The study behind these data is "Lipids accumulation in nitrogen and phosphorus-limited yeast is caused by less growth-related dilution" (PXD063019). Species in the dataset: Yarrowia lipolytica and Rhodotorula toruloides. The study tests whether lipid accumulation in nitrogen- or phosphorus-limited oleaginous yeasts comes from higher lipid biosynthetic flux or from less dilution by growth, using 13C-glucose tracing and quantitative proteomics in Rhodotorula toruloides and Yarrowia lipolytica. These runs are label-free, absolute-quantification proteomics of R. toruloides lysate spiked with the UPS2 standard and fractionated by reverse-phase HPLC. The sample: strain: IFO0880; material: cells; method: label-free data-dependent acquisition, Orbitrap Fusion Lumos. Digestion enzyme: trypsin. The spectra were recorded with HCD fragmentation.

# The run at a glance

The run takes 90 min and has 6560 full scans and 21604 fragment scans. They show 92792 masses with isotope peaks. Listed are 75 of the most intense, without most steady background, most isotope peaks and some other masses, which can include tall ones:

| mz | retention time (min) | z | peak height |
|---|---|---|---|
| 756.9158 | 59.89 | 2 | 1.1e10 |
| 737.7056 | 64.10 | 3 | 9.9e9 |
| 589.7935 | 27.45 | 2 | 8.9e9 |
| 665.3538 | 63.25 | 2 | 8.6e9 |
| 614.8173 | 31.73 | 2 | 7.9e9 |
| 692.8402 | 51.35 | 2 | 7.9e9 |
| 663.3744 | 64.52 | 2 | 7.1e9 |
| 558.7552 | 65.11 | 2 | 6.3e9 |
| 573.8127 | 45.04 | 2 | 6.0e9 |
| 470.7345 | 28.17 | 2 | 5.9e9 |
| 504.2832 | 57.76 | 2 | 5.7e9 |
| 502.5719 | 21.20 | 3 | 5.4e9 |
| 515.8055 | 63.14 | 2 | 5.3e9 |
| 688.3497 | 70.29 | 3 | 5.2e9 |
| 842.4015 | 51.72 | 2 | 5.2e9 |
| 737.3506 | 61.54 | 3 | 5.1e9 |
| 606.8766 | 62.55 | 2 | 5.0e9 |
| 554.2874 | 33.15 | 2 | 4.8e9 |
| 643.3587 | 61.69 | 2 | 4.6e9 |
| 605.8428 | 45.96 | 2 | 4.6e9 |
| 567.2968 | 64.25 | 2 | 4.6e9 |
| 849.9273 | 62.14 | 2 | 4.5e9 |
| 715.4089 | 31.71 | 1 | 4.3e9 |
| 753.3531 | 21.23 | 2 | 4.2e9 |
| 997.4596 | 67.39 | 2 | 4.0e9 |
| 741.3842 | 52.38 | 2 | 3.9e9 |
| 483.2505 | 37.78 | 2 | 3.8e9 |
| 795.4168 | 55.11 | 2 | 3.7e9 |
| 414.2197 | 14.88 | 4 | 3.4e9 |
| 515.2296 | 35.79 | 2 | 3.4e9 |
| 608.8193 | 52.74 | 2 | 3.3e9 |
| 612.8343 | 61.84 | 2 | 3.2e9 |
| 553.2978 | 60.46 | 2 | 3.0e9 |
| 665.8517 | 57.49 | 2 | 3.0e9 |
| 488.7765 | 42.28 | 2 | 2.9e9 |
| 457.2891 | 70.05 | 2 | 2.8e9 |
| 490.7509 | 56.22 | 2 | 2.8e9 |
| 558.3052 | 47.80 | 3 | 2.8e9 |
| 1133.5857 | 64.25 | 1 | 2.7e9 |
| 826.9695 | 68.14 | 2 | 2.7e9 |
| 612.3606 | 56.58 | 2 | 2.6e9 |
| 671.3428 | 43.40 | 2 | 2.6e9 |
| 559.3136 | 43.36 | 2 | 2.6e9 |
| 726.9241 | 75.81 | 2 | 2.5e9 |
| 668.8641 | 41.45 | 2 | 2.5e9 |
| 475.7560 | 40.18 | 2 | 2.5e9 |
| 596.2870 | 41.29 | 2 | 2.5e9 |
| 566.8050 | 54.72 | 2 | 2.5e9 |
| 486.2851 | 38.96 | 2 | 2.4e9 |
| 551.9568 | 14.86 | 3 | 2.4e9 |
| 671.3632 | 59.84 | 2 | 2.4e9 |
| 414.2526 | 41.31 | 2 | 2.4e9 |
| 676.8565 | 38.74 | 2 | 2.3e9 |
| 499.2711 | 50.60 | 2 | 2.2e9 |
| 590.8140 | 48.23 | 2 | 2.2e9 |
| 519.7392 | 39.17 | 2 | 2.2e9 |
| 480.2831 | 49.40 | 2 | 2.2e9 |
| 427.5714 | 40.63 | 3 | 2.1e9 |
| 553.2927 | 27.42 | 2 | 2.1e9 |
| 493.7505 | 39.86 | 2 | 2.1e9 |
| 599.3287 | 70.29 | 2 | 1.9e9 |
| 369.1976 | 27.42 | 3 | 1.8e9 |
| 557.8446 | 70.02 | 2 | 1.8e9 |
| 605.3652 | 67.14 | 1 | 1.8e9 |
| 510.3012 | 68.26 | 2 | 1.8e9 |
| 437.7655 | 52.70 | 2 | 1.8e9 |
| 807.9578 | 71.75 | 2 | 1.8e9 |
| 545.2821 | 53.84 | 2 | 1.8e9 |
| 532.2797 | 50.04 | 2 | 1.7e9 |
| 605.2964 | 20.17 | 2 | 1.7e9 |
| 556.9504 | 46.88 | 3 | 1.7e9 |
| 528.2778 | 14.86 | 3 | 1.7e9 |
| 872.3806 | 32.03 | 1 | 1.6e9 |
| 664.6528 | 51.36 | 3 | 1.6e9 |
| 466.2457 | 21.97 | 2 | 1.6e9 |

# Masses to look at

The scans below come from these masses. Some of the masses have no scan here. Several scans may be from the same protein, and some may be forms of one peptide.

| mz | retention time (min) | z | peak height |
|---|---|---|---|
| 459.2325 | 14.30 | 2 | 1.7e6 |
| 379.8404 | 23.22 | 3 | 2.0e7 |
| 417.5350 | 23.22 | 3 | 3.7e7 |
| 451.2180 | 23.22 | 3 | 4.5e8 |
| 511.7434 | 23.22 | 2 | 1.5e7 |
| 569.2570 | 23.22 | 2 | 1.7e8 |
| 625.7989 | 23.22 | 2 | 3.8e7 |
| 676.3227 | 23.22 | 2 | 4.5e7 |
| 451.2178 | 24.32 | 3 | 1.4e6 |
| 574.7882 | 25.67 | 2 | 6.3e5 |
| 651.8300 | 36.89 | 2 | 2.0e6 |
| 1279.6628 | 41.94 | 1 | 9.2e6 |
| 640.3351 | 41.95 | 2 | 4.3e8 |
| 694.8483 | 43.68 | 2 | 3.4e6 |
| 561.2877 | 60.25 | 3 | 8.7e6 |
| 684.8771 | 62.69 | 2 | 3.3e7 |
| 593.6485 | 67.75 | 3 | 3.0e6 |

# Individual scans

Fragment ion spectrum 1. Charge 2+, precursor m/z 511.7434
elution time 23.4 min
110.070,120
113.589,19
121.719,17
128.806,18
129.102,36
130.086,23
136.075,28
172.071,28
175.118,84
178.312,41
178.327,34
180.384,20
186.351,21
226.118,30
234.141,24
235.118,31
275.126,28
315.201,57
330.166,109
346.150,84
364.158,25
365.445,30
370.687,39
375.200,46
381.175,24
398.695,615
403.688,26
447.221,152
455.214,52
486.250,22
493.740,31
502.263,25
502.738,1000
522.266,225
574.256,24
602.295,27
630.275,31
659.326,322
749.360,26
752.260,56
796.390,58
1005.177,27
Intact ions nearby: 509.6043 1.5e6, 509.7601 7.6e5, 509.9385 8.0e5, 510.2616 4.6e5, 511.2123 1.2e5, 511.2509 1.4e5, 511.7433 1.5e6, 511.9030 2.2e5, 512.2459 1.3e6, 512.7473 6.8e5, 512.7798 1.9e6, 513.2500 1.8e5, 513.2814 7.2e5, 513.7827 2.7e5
Top candidate: EPHHFAER [0.99]
Source protein: Hsp90 protein-domain containing protein (AAT19DRAFT_11492, A0A2S9ZWY4)
Assigned peaks: 502.738 = p-H2O++ | 398.695 = y6++ | 659.326 = y5 | 522.266 = y4 | 447.221 = y7++ | 110.070 = Imm-H | 330.166 = y5++ | 346.150 = b3-H2O | 175.118 = y1 | 796.390 = y6 | 375.200 = y3 | 235.118 = int(PH) | 630.275 = b5-H2O | 275.126 = int(HH) | 364.158 = b3

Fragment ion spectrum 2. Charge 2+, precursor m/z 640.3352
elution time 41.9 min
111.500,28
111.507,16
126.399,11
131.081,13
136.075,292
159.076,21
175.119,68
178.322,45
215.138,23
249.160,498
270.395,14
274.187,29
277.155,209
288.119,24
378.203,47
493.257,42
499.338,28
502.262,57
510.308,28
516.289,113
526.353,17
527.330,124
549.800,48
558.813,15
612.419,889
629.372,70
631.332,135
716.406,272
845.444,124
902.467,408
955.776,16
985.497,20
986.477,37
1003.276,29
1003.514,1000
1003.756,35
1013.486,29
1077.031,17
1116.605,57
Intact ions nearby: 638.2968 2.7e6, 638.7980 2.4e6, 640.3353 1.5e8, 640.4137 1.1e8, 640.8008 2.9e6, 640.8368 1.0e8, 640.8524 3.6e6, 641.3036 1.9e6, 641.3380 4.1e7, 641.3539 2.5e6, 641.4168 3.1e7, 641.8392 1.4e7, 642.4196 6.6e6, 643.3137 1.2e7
Top candidate: YLTGESLNQVR [0.99]
Source protein: Hsp90 protein-domain containing protein (AAT19DRAFT_11492, A0A2S9ZWY4)
Assigned peaks: 1003.514 = y9 | 249.160 = a2 | 902.467 = y8 | 136.075 = Imm-Y | 716.406 = y6 | 277.155 = b2 | 631.332 = p-H2O++ | 845.444 = y7 | 516.289 = y4 | 629.372 = y5 | 175.119 = y1 | 1116.605 = y10 | 502.262 = y9++ | 549.800 = y10-H2O++ | 378.203 = b3 | 493.257 = y9-H2O++ | 274.187 = y2 | 288.119 = int(TGE) | 215.138 = int(LT) | 159.076 = int(TG) | 985.497 = y9-H2O | 131.081 = int(TG-CO)

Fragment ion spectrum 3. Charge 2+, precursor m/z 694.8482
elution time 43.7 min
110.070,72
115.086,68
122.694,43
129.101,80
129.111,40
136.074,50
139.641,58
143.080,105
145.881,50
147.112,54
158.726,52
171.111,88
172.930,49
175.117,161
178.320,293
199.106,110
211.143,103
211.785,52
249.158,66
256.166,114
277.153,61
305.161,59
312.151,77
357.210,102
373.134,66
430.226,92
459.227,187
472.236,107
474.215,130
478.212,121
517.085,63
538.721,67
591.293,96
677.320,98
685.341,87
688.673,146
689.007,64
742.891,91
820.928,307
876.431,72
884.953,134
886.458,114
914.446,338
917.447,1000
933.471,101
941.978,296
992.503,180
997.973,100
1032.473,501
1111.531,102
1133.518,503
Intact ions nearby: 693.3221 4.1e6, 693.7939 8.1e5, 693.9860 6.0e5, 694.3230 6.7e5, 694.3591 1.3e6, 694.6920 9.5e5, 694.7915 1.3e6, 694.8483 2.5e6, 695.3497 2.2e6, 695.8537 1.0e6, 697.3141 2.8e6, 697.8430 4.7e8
Top candidate: AALTDPTQLDSEK [0.99]
Source protein: Hsp90 protein-domain containing protein (AAT19DRAFT_11492, A0A2S9ZWY4)
Assigned peaks: 917.447 = y8 | 1133.518 = y10 | 1032.473 = y9 | 459.227 = y8++ | 478.212 = y4 | 256.166 = b3 | 199.106 = int(PT) | 472.236 = b5 | 143.080 = b2 | 357.210 = b4 | 591.293 = y5 | 171.111 = int(PT-CO) | 129.101 = y1-H2O | 115.086 = a2 | 147.112 = y1

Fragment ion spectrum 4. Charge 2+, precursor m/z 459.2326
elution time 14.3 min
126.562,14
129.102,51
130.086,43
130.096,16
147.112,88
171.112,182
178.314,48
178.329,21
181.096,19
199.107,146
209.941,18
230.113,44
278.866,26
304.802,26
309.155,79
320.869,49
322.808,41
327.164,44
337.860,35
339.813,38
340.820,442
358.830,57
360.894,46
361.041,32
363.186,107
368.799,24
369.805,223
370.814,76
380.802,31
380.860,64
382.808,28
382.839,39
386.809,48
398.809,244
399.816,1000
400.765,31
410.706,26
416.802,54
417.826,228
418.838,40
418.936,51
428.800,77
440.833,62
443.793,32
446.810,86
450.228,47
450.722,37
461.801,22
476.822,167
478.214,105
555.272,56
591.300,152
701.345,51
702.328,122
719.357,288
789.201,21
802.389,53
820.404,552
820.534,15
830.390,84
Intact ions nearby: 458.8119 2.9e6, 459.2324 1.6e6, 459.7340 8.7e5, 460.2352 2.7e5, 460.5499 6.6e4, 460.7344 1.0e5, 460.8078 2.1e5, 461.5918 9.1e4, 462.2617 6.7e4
Against scan 3, this peptide measures about 471.23 Da lighter. Recurring here: that scan's y1, y4 and y5.
Top candidate: PTQLDSEK [0.99]
Source protein: Hsp90 protein-domain containing protein (AAT19DRAFT_11492, A0A2S9ZWY4)
Assigned peaks: 820.404 = y7 | 719.357 = y6 | 171.112 = a2 | 591.300 = y5 | 199.107 = b2 | 702.328 = y6-NH3 | 363.186 = y3 | 478.214 = y4 | 147.112 = y1 | 309.155 = b3-H2O | 555.272 = b5 | 802.389 = y7-H2O | 129.102 = y1-H2O | 701.345 = y6-H2O | 450.228 = p-H2O++ | 327.164 = b3 | 130.086 = y1-NH3 | 450.722 = p-NH3++ | 410.706 = y7++ | 181.096 = b2-H2O

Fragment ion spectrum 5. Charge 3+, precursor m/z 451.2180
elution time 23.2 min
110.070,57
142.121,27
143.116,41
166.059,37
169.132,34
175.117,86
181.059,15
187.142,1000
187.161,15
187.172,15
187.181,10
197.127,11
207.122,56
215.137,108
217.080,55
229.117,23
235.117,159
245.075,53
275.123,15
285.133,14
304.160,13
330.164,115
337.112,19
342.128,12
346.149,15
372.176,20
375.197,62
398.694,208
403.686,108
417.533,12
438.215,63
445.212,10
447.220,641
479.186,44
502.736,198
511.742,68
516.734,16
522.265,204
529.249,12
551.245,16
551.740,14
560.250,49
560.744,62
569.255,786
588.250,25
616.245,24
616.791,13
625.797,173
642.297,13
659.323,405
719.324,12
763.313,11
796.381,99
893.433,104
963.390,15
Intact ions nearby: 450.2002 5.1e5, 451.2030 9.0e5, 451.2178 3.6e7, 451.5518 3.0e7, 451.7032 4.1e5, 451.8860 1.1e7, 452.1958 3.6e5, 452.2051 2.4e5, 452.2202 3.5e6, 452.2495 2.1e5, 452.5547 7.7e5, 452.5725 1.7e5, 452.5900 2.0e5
Compared with scan 1, this peptide measures about 329.16 Da heavier. The two peak together, so the shorter may have broken off the longer in the ion source. The peaks in common include scan 1's y1, y3, y4, y5, y6, y6++ and y7++.
Top candidate: TLDEPHHFAER [0.99]
Source protein: Hsp90 protein-domain containing protein (AAT19DRAFT_11492, A0A2S9ZWY4)
Assigned peaks: 187.142 = a2 | 569.255 = y9++ | 447.220 = y7++ | 659.323 = y5 | 398.694 = y6++ | 522.265 = y4 | 502.736 = y8-H2O++ | 625.797 = y10++ | 235.117 = int(PH) | 330.164 = b3 | 215.137 = b2 | 893.433 = y7 | 796.381 = y6 | 175.117 = y1 | 511.742 = y8++ | 438.215 = y7-H2O++ | 560.744 = y9-NH3++ | 375.197 = y3 | 110.070 = Imm-H | 207.122 = int(PH-CO) | 217.080 = int(DE-CO) | 245.075 = int(DE) | 560.250 = y9-H2O++ | 479.186 = int(DEPH) | 229.117 = int(LD) | 372.176 = int(PHH) | 275.123 = int(HH) | 285.133 = int(HF) | 642.297 = y5-NH3 | 304.160 = y2 | 616.791 = y10-H2O++ | 719.324 = int(PHHFAE) | 417.533 = y10+++ | 342.128 = int(DEP) | 197.127 = b2-H2O | 445.212 = p-H2O+++

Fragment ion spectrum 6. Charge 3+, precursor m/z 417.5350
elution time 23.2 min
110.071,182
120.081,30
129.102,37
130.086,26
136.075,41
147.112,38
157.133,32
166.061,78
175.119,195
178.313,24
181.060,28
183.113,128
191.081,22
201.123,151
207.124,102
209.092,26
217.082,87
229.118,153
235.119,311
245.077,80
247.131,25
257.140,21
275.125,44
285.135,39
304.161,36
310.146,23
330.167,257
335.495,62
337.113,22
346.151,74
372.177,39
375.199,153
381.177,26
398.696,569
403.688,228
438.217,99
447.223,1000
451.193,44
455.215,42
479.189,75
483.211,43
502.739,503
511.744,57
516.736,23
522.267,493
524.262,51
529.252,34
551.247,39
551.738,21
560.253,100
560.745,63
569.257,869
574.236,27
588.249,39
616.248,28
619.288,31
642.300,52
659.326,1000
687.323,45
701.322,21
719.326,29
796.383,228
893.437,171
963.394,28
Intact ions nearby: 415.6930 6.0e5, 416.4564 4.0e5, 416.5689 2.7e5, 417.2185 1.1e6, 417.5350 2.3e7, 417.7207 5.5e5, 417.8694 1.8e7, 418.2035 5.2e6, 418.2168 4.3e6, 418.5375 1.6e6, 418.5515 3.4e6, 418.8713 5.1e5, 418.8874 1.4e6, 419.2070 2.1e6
Against scan 5, the neutral mass is about 101.05 Da lighter. The two peak together, so the shorter may have broken off the longer in the ion source. Recurring here: scan 5's y4, y5, y6, y6++, y7, y7++, y8++ and y9++. Shifted by that mass: scan 5's b3 to 229.118 (b2 here).
Top candidate: LDEPHHFAER [0.99]
Source protein: Hsp90 protein-domain containing protein (AAT19DRAFT_11492, A0A2S9ZWY4)
Assigned peaks: 447.223 = y7++ | 659.326 = y5 | 569.257 = y9++ | 398.696 = y6++ | 502.739 = y8-H2O++ | 522.267 = y4 | 235.119 = int(PH) | 330.167 = y5++ | 796.383 = y6 | 175.119 = y1 | 110.071 = Imm-H | 893.437 = y7 | 229.118 = b2 | 375.199 = y3 | 201.123 = a2 | 207.124 = int(PH-CO) | 560.253 = y9-H2O++ | 438.217 = y7-H2O++ | 217.082 = int(DE-CO) | 245.077 = int(DE) | 479.189 = int(DEPH) | 560.745 = y9-NH3++ | 511.744 = y8++ | 642.300 = y5-NH3 | 275.125 = int(HH) | 455.215 = b4 | 372.177 = int(PHH) | 285.135 = int(HF) | 304.161 = y2 | 120.081 = Imm-F | 719.326 = int(PHHFAE) | 247.131 = int(HH-CO) | 257.140 = int(HF-CO)

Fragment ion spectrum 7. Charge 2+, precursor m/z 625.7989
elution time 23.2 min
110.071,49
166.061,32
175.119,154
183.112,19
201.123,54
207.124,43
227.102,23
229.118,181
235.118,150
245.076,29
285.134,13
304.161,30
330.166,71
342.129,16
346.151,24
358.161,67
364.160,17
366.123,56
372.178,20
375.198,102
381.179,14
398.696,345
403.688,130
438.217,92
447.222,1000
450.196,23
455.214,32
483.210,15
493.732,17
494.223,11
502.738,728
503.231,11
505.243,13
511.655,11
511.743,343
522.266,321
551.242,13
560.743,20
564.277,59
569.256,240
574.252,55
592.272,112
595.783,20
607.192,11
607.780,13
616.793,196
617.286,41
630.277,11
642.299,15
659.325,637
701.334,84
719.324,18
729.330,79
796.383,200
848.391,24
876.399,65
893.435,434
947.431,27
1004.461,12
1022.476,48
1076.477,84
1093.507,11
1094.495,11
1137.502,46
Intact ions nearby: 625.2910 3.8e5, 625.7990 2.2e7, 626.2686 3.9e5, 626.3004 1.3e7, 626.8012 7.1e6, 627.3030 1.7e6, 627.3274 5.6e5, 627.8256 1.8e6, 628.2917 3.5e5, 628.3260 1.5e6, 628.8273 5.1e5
Same neutral mass as scan 6, in a different charge state and at about the same time. Recurring here: scan 6's y5, y5++, y6, y6++, y7, y7++, y8++ and y9++.
Top candidate: LDEPHHFAER [0.99]
Source protein: Hsp90 protein-domain containing protein (AAT19DRAFT_11492, A0A2S9ZWY4)
Assigned peaks: 447.222 = y7++ | 502.738 = y8-H2O++ | 659.325 = y5 | 893.435 = y7 | 398.696 = y6++ | 511.743 = y8++ | 522.266 = y4 | 569.256 = y9++ | 796.383 = y6 | 616.793 = p-H2O++ | 229.118 = b2 | 175.119 = y1 | 235.118 = int(PH) | 592.272 = b5 | 375.198 = y3 | 438.217 = y7-H2O++ | 701.334 = a6 | 1076.477 = b9 | 729.330 = b6 | 330.166 = y5++ | 358.161 = b3 | 876.399 = b7 | 564.277 = a5 | 201.123 = a2 | 110.071 = Imm-H | 1022.476 = y8 | 1137.502 = y9 | 207.124 = int(PH-CO) | 617.286 = p-NH3++ | 455.214 = b4 | 304.161 = y2 | 245.076 = int(DE) | 947.431 = b8 | 346.151 = int(EPH-H2O) | 227.102 = int(EP) | 560.743 = y9-NH3++ | 372.178 = int(PHH) | 719.324 = int(PHHFAE) | 364.160 = int(EPH) | 342.129 = int(DEP) | 642.299 = y5-NH3 | 285.134 = int(HF) | 505.243 = y4-NH3 | 1004.461 = y8-H2O | 503.231 = y8-NH3++

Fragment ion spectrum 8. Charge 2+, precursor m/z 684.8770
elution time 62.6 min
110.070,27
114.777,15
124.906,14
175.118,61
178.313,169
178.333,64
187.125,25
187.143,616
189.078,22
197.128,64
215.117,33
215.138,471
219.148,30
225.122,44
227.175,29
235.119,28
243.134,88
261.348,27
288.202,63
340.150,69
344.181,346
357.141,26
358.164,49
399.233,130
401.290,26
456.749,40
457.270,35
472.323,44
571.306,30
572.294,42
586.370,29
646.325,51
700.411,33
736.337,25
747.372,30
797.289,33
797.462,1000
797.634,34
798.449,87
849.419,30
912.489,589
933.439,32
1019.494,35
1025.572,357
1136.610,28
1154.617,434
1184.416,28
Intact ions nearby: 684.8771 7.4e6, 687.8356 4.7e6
Top candidate: TLEIN[+0.9840]PNNAIIR [0.99]
Source protein: Hsp90 protein-domain containing protein (AAT19DRAFT_11492, A0A2S9ZWY4)
Assigned peaks: 797.462 = y7 | 187.143 = a2 | 912.489 = y8 | 215.138 = b2 | 1154.617 = y10 | 1025.572 = y9 | 344.181 = b3 | 399.233 = y7++ | 243.134 = int(LE) | 340.150 = int(EIN[+0.9840]-H2O) | 197.128 = b2-H2O | 288.202 = y2 | 175.118 = y1 | 358.164 = int(EIN[+0.9840]) | 225.122 = int(LE-H2O) | 472.323 = y4 | 572.294 = b5 | 456.749 = y8++ | 457.270 = b4 | 700.411 = y6 | 586.370 = y5 | 227.175 = int(II) | 1136.610 = y10-H2O | 401.290 = y3

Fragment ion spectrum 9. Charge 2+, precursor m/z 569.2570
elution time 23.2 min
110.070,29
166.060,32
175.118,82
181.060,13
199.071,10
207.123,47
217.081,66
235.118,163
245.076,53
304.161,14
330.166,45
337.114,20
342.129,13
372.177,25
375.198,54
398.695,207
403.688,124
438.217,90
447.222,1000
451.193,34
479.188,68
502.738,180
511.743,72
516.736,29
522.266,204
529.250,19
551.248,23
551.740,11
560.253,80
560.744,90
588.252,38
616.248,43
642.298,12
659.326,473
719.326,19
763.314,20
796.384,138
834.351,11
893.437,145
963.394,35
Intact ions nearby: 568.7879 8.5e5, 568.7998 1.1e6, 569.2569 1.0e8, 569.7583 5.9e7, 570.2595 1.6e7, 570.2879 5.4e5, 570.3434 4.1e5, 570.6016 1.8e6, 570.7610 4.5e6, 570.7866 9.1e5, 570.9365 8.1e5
Compared with scan 6, the neutral mass is about 113.08 Da lighter. The two peak together, so the shorter may have broken off the longer in the ion source. Shared peaks include scan 6's y4, y5, y5++, y6, y6++, y7, y7++ and y8++. Shifted by that mass: that scan's b4 to 342.129 (b3 here).
Top candidate: DEPHHFAER [0.99]
Source protein: Hsp90 protein-domain containing protein (AAT19DRAFT_11492, A0A2S9ZWY4)
Assigned peaks: 447.222 = y7++ | 659.326 = y5 | 398.695 = y6++ | 522.266 = y4 | 502.738 = y8-H2O++ | 235.118 = int(PH) | 893.437 = y7 | 796.384 = y6 | 560.744 = p-NH3++ | 438.217 = y7-H2O++ | 175.118 = y1 | 560.253 = p-H2O++ | 511.743 = y8++ | 479.188 = b4 | 217.081 = a2 | 375.198 = y3 | 245.076 = b2 | 207.123 = int(PH-CO) | 330.166 = y5++ | 616.248 = b5 | 588.252 = a5 | 963.394 = b8 | 451.193 = a4 | 110.070 = Imm-H | 372.177 = int(PHH) | 763.314 = b6 | 719.326 = int(PHHFAE) | 304.161 = y2 | 342.129 = b3 | 642.298 = y5-NH3 | 834.351 = b7

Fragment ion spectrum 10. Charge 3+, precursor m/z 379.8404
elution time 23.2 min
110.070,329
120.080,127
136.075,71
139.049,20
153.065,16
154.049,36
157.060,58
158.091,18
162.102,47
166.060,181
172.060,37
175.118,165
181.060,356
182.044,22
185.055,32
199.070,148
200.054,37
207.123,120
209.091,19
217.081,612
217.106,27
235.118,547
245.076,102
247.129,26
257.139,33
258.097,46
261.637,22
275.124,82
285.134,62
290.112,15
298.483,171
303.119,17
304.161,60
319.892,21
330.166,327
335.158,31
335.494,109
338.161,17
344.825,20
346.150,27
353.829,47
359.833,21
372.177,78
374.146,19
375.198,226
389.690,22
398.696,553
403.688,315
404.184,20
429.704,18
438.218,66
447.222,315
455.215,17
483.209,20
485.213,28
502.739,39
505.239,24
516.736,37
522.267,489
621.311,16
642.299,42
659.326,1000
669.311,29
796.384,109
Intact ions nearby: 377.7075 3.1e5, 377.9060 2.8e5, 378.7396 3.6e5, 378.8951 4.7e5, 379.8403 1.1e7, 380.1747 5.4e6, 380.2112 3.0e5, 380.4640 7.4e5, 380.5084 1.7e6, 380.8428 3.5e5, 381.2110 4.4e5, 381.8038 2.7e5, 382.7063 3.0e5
The same neutral mass as scan 9, at another charge and at about the same time. The peaks in common include that scan's y2, y3, y4, y5, y5++, y6, y6++ and y7++.
Top candidate: DEPHHFAER [0.99]
Source protein: Hsp90 protein-domain containing protein (AAT19DRAFT_11492, A0A2S9ZWY4)
Assigned peaks: 659.326 = y5 | 217.081 = a2 | 398.696 = y6++ | 235.118 = int(PH) | 522.267 = y4 | 110.070 = Imm-H | 330.166 = y5++ | 447.222 = y7++ | 375.198 = y3 | 298.483 = y7+++ | 175.118 = y1 | 120.080 = Imm-F | 207.123 = int(PH-CO) | 796.384 = y6 | 245.076 = b2 | 275.124 = int(HH) | 372.177 = int(PHH) | 438.218 = y7-H2O++ | 285.134 = int(HF) | 304.161 = y2 | 642.299 = y5-NH3 | 502.739 = y8-H2O++ | 257.139 = int(HF-CO) | 485.213 = int(HFAE) | 247.129 = int(HH-CO) | 505.239 = y4-NH3 | 389.690 = y6-H2O++ | 261.637 = y4++ | 158.091 = y1-NH3

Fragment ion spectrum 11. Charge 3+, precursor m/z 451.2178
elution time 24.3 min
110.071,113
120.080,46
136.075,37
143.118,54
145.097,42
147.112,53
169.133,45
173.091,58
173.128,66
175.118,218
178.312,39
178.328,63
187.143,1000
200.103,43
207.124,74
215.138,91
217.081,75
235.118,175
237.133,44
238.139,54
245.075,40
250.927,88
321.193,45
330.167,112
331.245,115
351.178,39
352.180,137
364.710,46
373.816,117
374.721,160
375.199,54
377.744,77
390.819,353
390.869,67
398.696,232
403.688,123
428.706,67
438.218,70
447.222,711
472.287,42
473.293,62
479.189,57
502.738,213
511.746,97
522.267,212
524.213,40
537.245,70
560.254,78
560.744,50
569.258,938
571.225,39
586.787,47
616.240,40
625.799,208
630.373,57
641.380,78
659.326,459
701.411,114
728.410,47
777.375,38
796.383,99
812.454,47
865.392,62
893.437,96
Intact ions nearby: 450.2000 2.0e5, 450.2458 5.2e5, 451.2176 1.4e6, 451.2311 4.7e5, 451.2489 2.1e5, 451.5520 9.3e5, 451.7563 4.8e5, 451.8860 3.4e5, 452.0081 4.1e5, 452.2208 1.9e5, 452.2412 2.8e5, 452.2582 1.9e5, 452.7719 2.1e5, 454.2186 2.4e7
Same precursor as scan 5. Recurring here: scan 5's y5, y6, y6++, y7, y7++, y8++, y9++ and y10++.
Top candidate: TLDEPHHFAER [0.99]
Source protein: Hsp90 protein-domain containing protein (AAT19DRAFT_11492, A0A2S9ZWY4)
Assigned peaks: 187.143 = a2 | 569.258 = y9++ | 447.222 = y7++ | 659.326 = y5 | 398.696 = y6++ | 175.118 = y1 | 502.738 = y8-H2O++ | 522.267 = y4 | 625.799 = y10++ | 235.118 = int(PH) | 110.071 = Imm-H | 330.167 = b3 | 796.383 = y6 | 511.746 = y8++ | 893.437 = y7 | 215.138 = b2 | 560.254 = y9-H2O++ | 217.081 = int(DE-CO) | 207.124 = int(PH-CO) | 438.218 = y7-H2O++ | 479.189 = int(DEPH) | 375.199 = y3 | 560.744 = y9-NH3++ | 120.080 = Imm-F | 245.075 = int(DE)

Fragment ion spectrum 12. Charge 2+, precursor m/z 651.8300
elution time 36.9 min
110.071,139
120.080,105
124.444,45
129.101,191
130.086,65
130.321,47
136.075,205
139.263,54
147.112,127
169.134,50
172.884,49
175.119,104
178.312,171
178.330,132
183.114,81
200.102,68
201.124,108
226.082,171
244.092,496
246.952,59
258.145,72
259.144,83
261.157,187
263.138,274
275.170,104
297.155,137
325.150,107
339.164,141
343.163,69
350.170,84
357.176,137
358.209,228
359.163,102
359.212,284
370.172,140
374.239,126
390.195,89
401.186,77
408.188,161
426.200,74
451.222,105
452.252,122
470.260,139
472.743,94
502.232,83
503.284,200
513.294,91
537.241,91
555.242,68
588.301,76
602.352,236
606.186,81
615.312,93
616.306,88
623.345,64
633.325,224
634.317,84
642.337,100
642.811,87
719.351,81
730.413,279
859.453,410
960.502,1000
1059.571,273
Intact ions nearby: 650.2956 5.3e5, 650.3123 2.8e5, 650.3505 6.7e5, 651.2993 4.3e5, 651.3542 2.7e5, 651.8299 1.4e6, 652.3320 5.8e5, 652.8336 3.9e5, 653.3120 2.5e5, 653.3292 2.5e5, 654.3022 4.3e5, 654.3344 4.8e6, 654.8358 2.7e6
Top candidate: ENVTEQVELNK [0.99]
Source protein: Hsp90 protein-domain containing protein (AAT19DRAFT_11492, A0A2S9ZWY4)
Assigned peaks: 960.502 = y8 | 244.092 = b2 | 859.453 = y7 | 730.413 = y6 | 1059.571 = y9 | 602.352 = y5 | 503.284 = y4 | 129.101 = y1-H2O | 261.157 = y2 | 226.082 = b2-H2O | 339.164 = int(EQV-H2O) | 470.260 = int(QVEL) | 357.176 = int(EQV) | 147.112 = y1 | 374.239 = y3 | 201.124 = int(VT) | 325.150 = b3-H2O | 183.114 = int(VT-H2O) | 426.200 = b4-H2O | 343.163 = b3 | 555.242 = b5-H2O | 130.086 = y1-NH3

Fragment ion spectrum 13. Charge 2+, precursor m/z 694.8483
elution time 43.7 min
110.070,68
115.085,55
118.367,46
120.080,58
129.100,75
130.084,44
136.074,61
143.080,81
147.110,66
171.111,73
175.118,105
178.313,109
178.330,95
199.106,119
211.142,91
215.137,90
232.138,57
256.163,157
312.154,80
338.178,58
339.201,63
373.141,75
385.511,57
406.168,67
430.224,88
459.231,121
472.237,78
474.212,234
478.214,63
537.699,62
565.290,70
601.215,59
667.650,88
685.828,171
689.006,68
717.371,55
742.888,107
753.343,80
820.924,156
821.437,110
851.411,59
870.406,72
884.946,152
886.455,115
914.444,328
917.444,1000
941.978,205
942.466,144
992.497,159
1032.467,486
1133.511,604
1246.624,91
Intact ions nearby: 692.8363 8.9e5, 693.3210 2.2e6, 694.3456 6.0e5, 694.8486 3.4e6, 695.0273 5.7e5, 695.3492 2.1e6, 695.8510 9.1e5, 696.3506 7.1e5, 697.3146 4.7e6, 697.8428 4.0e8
The same precursor as scan 3 and at about the same time. Shared peaks include scan 3's b3, b5, y1, y4, y8, y8++, y9 and y10.
Top candidate: AALTDPTQLDSEK [0.99]
Source protein: Hsp90 protein-domain containing protein (AAT19DRAFT_11492, A0A2S9ZWY4)
Assigned peaks: 917.444 = y8 | 1133.511 = y10 | 1032.467 = y9 | 685.828 = p-H2O++ | 256.163 = b3 | 459.231 = y8++ | 199.106 = int(PT) | 1246.624 = y11 | 215.137 = int(LT) | 143.080 = b2 | 472.237 = b5 | 129.100 = y1-H2O | 171.111 = int(PT-CO) | 147.110 = y1 | 478.214 = y4 | 339.201 = b4-H2O | 115.085 = a2 | 130.084 = y1-NH3

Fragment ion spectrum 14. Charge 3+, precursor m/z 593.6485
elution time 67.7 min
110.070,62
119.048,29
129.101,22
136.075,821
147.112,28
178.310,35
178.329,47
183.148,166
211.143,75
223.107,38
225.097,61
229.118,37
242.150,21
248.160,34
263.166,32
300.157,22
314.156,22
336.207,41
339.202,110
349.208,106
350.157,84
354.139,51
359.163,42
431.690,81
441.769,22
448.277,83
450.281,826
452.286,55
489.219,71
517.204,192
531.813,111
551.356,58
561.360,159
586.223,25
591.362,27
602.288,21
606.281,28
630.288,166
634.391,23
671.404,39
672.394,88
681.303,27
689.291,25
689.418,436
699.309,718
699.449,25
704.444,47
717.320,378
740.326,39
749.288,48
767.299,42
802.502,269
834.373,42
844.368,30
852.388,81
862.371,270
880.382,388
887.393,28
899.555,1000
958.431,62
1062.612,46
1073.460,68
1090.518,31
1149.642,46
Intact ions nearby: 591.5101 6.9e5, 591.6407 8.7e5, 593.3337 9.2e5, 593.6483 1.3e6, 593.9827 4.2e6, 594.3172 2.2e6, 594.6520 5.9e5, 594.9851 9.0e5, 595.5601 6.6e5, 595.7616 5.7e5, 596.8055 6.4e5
Top candidate: none found

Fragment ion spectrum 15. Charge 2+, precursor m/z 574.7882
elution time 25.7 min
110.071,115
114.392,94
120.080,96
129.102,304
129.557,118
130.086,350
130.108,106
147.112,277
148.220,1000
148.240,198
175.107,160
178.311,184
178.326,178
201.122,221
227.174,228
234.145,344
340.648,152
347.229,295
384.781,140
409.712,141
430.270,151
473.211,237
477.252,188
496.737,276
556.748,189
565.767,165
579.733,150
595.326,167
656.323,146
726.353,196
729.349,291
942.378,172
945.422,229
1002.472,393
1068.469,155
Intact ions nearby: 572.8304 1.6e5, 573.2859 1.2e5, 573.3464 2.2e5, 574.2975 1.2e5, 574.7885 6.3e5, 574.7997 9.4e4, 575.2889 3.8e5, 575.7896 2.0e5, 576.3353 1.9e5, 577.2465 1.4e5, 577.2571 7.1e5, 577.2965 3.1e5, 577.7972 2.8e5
Top candidate: unidentified

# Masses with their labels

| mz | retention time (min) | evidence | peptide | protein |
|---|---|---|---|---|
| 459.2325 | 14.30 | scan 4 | PTQLDSEK | Hsp90 protein-domain containing protein (A0A2S9ZWY4) |
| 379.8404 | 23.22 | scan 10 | DEPHHFAER | Hsp90 protein-domain containing protein (A0A2S9ZWY4) |
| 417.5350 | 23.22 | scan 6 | LDEPHHFAER | Hsp90 protein-domain containing protein (A0A2S9ZWY4) |
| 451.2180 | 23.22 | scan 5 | TLDEPHHFAER | Hsp90 protein-domain containing protein (A0A2S9ZWY4) |
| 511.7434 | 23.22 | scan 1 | EPHHFAER | Hsp90 protein-domain containing protein (A0A2S9ZWY4) |
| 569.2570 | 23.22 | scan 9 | DEPHHFAER | Hsp90 protein-domain containing protein (A0A2S9ZWY4) |
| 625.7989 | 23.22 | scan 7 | LDEPHHFAER | Hsp90 protein-domain containing protein (A0A2S9ZWY4) |
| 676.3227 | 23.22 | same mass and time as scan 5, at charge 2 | TLDEPHHFAER | Hsp90 protein-domain containing protein (A0A2S9ZWY4) |
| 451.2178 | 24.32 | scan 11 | TLDEPHHFAER | Hsp90 protein-domain containing protein (A0A2S9ZWY4) |
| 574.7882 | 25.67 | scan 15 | no label | - |
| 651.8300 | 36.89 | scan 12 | ENVTEQVELNK | Hsp90 protein-domain containing protein (A0A2S9ZWY4) |
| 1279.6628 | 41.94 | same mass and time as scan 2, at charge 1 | YLTGESLNQVR | Hsp90 protein-domain containing protein (A0A2S9ZWY4) |
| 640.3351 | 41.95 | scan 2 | YLTGESLNQVR | Hsp90 protein-domain containing protein (A0A2S9ZWY4) |
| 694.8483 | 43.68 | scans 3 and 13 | AALTDPTQLDSEK | Hsp90 protein-domain containing protein (A0A2S9ZWY4) |
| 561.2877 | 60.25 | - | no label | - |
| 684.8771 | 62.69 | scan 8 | TLEIN[+0.9840]PNNAIIR | Hsp90 protein-domain containing protein (A0A2S9ZWY4) |
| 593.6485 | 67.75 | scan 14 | no label | - |

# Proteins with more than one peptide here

- Scans 1, 2, 3, 4, 5, 6, 7, 8, 9, 10, 11, 12 and 13: 9 peptides of Hsp90 protein-domain containing protein (AAT19DRAFT_11492, A0A2S9ZWY4). These scans cover residues 147-159, 349-359, 560-570, 700-711 and 744-754 of its 797 residues.